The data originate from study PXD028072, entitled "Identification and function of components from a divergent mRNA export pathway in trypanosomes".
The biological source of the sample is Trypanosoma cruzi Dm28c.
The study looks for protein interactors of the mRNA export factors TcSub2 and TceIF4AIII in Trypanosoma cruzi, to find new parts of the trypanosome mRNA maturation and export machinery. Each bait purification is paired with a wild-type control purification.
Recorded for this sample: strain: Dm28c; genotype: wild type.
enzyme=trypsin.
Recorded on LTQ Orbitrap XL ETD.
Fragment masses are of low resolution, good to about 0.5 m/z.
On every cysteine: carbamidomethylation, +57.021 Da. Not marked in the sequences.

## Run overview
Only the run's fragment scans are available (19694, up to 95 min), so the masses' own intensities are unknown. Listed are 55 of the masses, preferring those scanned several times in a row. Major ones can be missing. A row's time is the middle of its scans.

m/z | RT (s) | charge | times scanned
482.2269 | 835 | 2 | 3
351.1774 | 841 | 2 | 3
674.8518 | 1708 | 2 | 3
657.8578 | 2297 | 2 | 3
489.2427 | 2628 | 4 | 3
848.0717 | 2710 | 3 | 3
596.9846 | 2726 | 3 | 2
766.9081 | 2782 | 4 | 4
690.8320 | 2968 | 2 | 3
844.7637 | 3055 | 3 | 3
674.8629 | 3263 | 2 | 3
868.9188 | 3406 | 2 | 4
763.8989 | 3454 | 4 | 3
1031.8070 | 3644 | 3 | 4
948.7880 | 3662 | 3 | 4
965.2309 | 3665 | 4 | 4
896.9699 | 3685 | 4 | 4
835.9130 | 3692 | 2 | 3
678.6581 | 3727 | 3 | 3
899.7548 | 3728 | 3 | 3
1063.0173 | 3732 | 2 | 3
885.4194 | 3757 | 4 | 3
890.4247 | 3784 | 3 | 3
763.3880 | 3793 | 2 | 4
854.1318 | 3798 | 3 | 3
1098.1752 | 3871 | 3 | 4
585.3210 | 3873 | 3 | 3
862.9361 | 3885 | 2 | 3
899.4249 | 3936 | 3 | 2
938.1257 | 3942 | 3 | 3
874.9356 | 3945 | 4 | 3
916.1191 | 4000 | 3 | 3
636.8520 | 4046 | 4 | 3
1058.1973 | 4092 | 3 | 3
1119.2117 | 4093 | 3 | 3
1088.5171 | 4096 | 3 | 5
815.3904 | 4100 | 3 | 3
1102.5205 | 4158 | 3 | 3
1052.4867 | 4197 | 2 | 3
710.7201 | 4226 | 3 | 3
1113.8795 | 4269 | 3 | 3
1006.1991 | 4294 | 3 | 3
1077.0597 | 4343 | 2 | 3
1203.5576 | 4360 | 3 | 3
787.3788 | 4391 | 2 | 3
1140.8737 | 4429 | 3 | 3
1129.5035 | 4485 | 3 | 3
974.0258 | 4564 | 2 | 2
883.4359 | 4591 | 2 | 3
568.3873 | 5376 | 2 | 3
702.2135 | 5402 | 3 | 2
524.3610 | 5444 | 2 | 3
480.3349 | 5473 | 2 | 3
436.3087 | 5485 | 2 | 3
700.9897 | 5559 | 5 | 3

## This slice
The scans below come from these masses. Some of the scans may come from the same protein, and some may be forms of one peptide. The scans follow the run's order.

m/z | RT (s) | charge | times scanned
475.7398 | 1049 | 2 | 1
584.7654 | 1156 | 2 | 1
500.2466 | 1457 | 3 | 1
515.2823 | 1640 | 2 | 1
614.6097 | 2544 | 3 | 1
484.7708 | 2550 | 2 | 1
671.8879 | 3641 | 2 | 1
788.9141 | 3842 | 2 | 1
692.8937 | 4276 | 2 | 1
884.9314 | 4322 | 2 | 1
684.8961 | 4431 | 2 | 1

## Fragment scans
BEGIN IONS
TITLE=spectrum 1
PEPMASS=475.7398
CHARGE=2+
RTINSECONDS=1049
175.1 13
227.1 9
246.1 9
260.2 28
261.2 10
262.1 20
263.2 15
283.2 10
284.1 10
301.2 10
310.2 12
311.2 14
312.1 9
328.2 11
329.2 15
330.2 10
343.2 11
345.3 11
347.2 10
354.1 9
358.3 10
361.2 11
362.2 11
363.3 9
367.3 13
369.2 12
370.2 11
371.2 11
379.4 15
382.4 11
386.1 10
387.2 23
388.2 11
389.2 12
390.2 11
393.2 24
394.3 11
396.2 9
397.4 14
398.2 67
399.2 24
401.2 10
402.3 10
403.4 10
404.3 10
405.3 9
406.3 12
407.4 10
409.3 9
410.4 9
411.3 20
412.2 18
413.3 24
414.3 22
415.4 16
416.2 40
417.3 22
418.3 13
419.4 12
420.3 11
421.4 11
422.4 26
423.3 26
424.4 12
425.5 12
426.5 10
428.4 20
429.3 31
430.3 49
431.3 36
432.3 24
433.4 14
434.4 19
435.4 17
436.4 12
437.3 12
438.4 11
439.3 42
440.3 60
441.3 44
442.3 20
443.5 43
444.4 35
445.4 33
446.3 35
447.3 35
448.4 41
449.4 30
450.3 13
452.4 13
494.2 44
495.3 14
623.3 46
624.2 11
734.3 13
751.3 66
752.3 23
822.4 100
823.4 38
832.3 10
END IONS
Call: KAQETMSR
Conf.: 95%
Alternative assignments: none in contention
Marked peaks:
175.1: y1
262.1: y2
310.2: b3-18
311.2: b3-17
328.2: b3
393.2: y3
494.2: y4
495.3: y4 M+1
623.3: y5
624.2: y5 M+1
734.3: y6-17
751.3: y6
752.3: y6 M+1
822.4: y7
823.4: y7 M+1

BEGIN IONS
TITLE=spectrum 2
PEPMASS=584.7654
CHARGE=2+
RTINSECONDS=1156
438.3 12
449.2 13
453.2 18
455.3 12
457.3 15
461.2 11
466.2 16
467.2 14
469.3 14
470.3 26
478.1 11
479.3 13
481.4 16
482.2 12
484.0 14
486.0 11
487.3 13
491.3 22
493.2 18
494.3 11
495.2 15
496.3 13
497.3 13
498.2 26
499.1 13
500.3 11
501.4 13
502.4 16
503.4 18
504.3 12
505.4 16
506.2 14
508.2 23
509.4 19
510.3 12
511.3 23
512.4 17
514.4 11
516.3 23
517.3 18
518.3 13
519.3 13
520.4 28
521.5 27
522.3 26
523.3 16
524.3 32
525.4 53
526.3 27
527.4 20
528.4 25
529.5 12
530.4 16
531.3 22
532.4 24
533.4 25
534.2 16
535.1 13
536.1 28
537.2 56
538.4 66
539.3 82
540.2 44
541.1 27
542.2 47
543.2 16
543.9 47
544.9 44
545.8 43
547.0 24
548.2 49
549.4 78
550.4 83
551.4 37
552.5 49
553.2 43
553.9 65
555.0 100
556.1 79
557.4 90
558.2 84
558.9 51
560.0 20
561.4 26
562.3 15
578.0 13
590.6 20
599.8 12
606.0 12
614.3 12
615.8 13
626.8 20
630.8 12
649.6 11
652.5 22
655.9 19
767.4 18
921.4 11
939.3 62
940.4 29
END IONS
Call: TQGDDDAYRK
Conf.: 90%
Alternative assignments: none in contention
Marked peaks:
466.2: y3
537.2: y4
652.5: y5
767.4: y6
939.3: y8
940.4: y8 M+1

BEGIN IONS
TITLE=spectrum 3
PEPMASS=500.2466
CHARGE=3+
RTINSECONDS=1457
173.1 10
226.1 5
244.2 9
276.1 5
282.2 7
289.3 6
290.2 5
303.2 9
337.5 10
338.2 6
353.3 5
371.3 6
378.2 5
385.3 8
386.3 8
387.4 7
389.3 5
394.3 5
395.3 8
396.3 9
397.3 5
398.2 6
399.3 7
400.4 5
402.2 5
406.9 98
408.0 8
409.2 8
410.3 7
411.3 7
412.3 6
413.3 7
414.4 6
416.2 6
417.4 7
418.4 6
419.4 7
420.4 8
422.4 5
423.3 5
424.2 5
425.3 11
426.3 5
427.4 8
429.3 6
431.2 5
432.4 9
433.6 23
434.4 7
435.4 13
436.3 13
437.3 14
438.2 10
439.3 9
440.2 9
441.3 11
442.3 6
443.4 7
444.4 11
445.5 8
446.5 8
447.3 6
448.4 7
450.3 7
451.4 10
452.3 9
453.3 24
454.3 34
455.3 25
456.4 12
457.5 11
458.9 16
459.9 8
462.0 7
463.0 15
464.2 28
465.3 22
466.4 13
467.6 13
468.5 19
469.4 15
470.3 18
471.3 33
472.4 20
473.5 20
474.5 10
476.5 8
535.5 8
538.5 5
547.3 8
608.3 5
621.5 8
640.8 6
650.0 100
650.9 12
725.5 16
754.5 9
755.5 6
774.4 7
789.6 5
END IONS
Call: SLGGDKLGSHDEQR
Conf.: 99%
Alternative assignments: none in contention
Marked peaks:
173.1: a2
303.2: y2
432.4: y3
471.3: y8(2+)
547.3: y4
650.0: y12(2+)

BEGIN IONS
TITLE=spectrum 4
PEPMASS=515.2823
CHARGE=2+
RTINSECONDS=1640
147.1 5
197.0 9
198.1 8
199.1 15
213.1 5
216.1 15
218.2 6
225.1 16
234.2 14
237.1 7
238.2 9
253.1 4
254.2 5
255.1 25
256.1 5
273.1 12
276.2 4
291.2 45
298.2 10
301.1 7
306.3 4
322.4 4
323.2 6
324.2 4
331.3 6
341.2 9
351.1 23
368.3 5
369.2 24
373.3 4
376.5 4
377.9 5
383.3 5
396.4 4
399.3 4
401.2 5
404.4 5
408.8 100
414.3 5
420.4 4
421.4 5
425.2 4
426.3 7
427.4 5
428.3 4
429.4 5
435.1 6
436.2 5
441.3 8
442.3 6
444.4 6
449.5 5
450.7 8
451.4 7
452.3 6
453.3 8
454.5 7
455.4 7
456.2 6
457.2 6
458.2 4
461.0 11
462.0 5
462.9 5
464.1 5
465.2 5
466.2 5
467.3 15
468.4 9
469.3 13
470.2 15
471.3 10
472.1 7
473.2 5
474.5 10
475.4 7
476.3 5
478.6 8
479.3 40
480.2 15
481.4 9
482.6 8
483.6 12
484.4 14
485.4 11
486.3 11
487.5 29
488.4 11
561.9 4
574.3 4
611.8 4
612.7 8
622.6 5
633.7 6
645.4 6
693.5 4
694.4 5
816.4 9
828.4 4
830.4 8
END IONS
Call: SPPSSLVQSK
Conf.: 55%
Alternative assignments: none in contention
Marked peaks:
147.1: y1
216.1: y2-18
234.2: y2
254.2: a3
341.2: a4
351.1: b4-18
369.2: b4
574.3: y5

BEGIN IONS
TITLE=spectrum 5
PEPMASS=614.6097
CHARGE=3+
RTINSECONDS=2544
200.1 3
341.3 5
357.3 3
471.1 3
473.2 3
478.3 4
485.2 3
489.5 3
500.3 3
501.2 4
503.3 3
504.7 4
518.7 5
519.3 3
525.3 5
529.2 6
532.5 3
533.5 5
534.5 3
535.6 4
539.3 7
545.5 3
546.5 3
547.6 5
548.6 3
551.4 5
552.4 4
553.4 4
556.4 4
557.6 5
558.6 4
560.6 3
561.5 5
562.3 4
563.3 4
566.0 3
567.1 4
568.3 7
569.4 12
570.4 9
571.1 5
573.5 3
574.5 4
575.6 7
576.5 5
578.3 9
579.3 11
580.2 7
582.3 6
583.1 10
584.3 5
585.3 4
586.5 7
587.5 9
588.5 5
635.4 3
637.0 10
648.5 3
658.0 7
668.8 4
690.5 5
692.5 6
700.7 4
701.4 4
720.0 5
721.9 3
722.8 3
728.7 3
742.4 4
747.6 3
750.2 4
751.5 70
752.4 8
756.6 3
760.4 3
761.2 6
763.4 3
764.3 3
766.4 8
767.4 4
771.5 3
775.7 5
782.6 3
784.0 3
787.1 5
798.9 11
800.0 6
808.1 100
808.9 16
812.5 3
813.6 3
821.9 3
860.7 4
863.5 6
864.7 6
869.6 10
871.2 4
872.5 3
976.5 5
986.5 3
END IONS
Call: NLLTQFHSM[Oxidation]EM[Oxidation]TSDR
Conf.: 95%
Alternative assignments: none in contention
Marked peaks:
341.3: b3
637.0: y10(2+)
751.5: y12(2+)
798.9: y13-18(2+)
808.1: y13(2+)

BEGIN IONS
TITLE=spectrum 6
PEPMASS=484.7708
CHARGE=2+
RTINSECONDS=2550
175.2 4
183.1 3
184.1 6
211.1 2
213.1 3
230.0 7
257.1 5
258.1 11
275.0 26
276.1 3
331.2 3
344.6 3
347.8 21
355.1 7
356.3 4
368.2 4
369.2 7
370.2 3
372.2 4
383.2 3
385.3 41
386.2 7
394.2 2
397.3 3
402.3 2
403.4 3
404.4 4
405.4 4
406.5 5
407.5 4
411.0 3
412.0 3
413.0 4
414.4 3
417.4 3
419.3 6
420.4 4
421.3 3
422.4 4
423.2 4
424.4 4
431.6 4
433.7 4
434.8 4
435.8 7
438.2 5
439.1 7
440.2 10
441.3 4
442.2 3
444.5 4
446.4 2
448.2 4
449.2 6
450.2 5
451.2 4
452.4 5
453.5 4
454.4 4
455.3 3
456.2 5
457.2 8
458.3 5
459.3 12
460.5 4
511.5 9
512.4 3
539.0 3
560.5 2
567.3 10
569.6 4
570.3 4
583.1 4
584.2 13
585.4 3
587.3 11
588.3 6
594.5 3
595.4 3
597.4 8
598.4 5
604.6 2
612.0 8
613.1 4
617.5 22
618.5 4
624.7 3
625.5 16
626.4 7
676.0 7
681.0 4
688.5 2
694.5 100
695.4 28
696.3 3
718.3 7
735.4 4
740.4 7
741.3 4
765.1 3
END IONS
Call: CNPIVPLR
Conf.: 99%
Alternative assignments: none in contention
Marked peaks:
175.2: y1
257.1: b2-18
258.1: b2-17
275.0: b2
347.8: y6(2+)
355.1: b3-17
372.2: b3
385.3: y3
386.2: y3 M+1
567.3: b5-17
584.2: b5
585.4: b5 M+1
597.4: y5
694.5: y6
695.4: y6 M+1

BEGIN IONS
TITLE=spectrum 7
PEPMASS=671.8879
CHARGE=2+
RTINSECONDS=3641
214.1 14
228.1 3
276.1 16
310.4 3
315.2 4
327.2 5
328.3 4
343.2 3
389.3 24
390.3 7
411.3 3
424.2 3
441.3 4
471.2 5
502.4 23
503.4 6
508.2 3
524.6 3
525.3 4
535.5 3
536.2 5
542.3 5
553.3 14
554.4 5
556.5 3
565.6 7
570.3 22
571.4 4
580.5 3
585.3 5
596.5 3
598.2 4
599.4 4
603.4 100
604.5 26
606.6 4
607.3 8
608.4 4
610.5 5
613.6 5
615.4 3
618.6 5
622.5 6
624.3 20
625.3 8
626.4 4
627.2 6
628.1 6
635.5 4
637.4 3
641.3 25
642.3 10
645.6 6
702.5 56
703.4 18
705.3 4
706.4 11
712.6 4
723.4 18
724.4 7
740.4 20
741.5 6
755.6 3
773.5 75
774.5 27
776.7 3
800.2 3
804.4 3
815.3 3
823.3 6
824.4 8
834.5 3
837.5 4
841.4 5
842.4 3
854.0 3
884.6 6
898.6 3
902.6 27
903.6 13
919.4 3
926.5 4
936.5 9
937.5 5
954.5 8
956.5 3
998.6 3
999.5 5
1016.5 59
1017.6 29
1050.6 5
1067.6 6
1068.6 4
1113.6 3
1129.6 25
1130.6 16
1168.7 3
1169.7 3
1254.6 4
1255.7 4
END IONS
Call: VNINEAVTLLTR
Conf.: 99%
Alternative assignments: none in contention
Marked peaks:
214.1: b2
276.1: y2
327.2: b3
389.3: y3
390.3: y3 M+1
424.2: b4-17
441.3: b4
502.4: y4
503.4: y4 M+1
542.3: a5
553.3: b5-17
554.4: b5-17 M+1
570.3: b5
571.4: b5 M+1
603.4: y5
604.5: y5 M+1
624.3: b6-17
625.3: b6-17 M+1
641.3: b6
642.3: b6 M+1
702.5: y6
703.4: y6 M+1
723.4: b7-17
724.4: b7-17 M+1
740.4: b7
741.5: b7 M+1
773.5: y7
774.5: y7 M+1
824.4: b8-17
841.4: b8
842.4: b8 M+1
884.6: y8-18
902.6: y8
903.6: y8 M+1
926.5: a9
936.5: b9-18
954.5: b9
998.6: y9-18
999.5: y9-17
1016.5: y9
1017.6: y9 M+1
1050.6: b10-17
1067.6: b10
1068.6: b10 M+1
1129.6: y10
1130.6: y10 M+1
1168.7: b11

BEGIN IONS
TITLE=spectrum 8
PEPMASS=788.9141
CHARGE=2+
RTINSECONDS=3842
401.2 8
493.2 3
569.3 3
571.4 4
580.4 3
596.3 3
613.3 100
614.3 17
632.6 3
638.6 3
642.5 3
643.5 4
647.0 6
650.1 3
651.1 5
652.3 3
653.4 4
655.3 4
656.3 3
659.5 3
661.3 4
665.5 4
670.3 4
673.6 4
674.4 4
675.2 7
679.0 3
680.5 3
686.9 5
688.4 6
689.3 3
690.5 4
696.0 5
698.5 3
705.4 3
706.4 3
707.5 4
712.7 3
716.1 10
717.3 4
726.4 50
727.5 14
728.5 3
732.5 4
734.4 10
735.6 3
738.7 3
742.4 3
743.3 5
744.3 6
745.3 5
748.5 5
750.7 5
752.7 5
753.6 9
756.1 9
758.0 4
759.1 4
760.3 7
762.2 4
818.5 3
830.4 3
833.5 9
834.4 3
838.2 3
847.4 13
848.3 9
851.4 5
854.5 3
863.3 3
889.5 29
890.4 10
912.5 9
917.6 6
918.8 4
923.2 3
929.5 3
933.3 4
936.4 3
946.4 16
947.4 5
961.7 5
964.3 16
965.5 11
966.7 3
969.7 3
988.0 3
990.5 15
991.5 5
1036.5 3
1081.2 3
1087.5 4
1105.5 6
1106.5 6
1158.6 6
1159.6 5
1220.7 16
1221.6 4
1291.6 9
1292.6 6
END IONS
Call: VSVADDTYLPDILR
Conf.: 99%
Alternative assignments: none in contention
Marked peaks:
401.2: y3
569.3: b6-18
596.3: y5-17
613.3: y5
614.3: y5 M+1
670.3: b7-18
726.4: y6
727.5: y6 M+1
889.5: y7
890.4: y7 M+1
946.4: b9-18
947.4: b9-18 M+1
964.3: b9
965.5: b9 M+1
990.5: y8
991.5: y8 M+1
1087.5: y9-18
1105.5: y9
1220.7: y10
1221.6: y10 M+1
1291.6: y11
1292.6: y11 M+1

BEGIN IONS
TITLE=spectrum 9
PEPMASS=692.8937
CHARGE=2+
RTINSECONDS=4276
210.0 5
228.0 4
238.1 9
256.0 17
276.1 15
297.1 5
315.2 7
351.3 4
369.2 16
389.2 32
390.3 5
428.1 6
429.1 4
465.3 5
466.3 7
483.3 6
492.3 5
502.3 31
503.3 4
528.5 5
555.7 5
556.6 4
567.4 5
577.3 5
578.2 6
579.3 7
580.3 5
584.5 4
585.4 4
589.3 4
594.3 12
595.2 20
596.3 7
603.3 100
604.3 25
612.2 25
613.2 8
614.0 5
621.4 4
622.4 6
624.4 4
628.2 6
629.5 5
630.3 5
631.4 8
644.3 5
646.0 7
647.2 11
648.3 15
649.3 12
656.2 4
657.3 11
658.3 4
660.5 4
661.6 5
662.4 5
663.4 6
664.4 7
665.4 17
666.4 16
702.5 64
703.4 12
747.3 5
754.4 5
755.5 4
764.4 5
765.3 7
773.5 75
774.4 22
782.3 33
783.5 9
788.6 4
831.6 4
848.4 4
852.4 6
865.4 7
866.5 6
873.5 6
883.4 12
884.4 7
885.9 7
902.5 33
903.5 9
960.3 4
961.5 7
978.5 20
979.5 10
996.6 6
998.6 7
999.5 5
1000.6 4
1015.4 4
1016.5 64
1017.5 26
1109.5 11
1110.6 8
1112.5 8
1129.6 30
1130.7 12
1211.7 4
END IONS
Against scan 7, the neutral mass is about 42.01 Da heavier. Recurring here: scan 7's y3, y4, y5, y6, y7, y8, y9 and y10. Shifted by that mass: scan 7's b2 to 256.0, b3 to 369.2, b4 to 483.3, b5 to 612.2, b7 to 782.3.
Call: [Acetyl]-VNINEAVTLLTR
Conf.: 60%
Alternative assignments: none in contention
Marked peaks:
238.1: b2-18
256.0: b2
276.1: y2
369.2: b3
389.2: y3
390.3: y3 M+1
465.3: b4-18
466.3: b4-17
483.3: b4
502.3: y4
503.3: y4 M+1
594.3: b5-18
595.2: b5-17
596.3: b5-17 M+1
603.3: y5
604.3: y5 M+1
612.2: b5
613.2: b5 M+1
702.5: y6
703.4: y6 M+1
754.4: a7
764.4: b7-18
765.3: b7-17
773.5: y7
774.4: y7 M+1
782.3: b7
783.5: b7 M+1
865.4: b8-18
883.4: b8
902.5: y8
903.5: y8 M+1
978.5: b9-18
996.6: b9
998.6: y9-18
1016.5: y9
1017.5: y9 M+1
1109.5: b10
1110.6: b10 M+1
1112.5: y10-17
1129.6: y10
1130.7: y10 M+1

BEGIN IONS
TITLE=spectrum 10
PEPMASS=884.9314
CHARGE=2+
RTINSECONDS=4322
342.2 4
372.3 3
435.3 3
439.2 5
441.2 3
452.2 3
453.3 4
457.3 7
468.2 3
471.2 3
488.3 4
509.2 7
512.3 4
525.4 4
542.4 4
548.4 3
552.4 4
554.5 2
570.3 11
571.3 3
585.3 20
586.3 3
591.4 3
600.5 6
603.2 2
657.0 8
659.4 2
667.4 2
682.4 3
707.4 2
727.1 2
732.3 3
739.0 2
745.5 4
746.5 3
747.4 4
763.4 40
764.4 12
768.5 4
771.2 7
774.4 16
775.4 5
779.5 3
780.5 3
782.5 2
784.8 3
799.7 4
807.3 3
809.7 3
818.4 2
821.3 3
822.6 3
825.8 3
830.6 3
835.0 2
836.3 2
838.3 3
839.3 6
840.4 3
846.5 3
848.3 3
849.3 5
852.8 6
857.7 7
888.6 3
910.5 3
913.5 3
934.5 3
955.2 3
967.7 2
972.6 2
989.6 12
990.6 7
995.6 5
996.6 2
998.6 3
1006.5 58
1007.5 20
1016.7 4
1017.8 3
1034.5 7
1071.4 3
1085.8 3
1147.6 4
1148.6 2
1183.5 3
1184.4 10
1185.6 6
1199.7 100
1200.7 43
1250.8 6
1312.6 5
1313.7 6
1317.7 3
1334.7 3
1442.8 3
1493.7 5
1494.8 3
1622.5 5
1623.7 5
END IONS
Call: no peptide assigned

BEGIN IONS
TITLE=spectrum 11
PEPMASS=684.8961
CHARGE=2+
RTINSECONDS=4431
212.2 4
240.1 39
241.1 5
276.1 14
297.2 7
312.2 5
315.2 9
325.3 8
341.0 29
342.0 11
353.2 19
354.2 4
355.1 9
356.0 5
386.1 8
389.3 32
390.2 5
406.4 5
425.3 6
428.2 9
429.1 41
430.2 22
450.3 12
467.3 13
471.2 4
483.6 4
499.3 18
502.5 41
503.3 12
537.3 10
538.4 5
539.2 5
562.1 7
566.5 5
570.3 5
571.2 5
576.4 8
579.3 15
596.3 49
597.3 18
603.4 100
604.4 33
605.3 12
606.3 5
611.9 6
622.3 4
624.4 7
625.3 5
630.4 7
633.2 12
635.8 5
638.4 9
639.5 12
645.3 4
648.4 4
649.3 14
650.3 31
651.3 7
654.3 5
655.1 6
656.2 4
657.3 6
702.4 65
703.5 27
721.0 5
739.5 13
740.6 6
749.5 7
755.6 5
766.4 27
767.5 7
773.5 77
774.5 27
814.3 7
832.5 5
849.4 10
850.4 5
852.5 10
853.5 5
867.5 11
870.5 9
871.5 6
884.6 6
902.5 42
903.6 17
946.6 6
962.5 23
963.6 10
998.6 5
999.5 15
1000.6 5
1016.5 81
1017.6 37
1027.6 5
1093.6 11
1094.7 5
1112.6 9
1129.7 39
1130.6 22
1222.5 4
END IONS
Call: [Delta:H(2)C(2)]-VNINEAVTLLTR
Conf.: 35%
Alternative assignments: none in contention
Marked peaks:
212.2: a2
240.1: b2
276.1: y2
325.3: a3
353.2: b3
354.2: b3 M+1
389.3: y3
390.2: y3 M+1
450.3: b4-17
467.3: b4
502.5: y4
503.3: y4 M+1
579.3: b5-17
596.3: b5
597.3: b5 M+1
603.4: y5
604.4: y5 M+1
622.3: y11(2+)
649.3: b6-18
702.4: y6
703.5: y6 M+1
766.4: b7
767.5: b7 M+1
773.5: y7
774.5: y7 M+1
849.4: b8-18
867.5: b8
884.6: y8-18
902.5: y8
903.6: y8 M+1
962.5: b9-18
998.6: y9-18
999.5: y9-17
1000.6: y9-17 M+1
1016.5: y9
1017.6: y9 M+1
1093.6: b10
1094.7: b10 M+1
1129.7: y10
1130.6: y10 M+1

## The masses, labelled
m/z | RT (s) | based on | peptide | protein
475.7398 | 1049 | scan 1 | KAQETMSR | Tc00.1047053511001.9
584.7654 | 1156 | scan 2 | TQGDDDAYRK | Tc00.1047053511001.9 (or a close relative)
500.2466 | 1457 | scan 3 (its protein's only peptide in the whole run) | SLGGDKLGSHDEQR | Uncharacterized protein (A0A2V2VR65) (rests on one peptide)
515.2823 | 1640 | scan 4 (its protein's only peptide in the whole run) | SPPSSLVQSK (uncertain) | Uncharacterized protein (V5BRG8), if the peptide is right (rests on one peptide)
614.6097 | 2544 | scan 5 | NLLTQFHSM[Oxidation]EM[Oxidation]TSDR | Tc00.1047053511001.9 (or a close relative)
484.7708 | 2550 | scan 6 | CNPIVPLR | Tc00.1047053511001.9 (or a close relative)
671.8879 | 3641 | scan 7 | VNINEAVTLLTR | Tc00.1047053511001.9 (or a close relative)
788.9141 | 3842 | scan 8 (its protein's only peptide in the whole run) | VSVADDTYLPDILR | Small-subunit processome Utp12 domain-containing protein (V5B6K0) (rests on one peptide)
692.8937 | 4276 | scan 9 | [Acetyl]-VNINEAVTLLTR (uncertain) | Tc00.1047053511001.9 (or a close relative), if the peptide is right
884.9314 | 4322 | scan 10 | unknown | -
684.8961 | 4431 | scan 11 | [Delta:H(2)C(2)]-VNINEAVTLLTR (only a guess) | Tc00.1047053511001.9 (or a close relative), if the peptide is right

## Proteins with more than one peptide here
- Scans 1, 2, 5, 6 and 7: 5 peptides of Small ribosomal subunit protein eS1B (Tc00.1047053511001.9, Q4DZ41). These scans cover residues 19-26, 76-85, 97-111, 181-192 and 203-210 of its 261 residues. 4 of the peptides could also come from a close relative. Scans 9 and 11 may belong here too.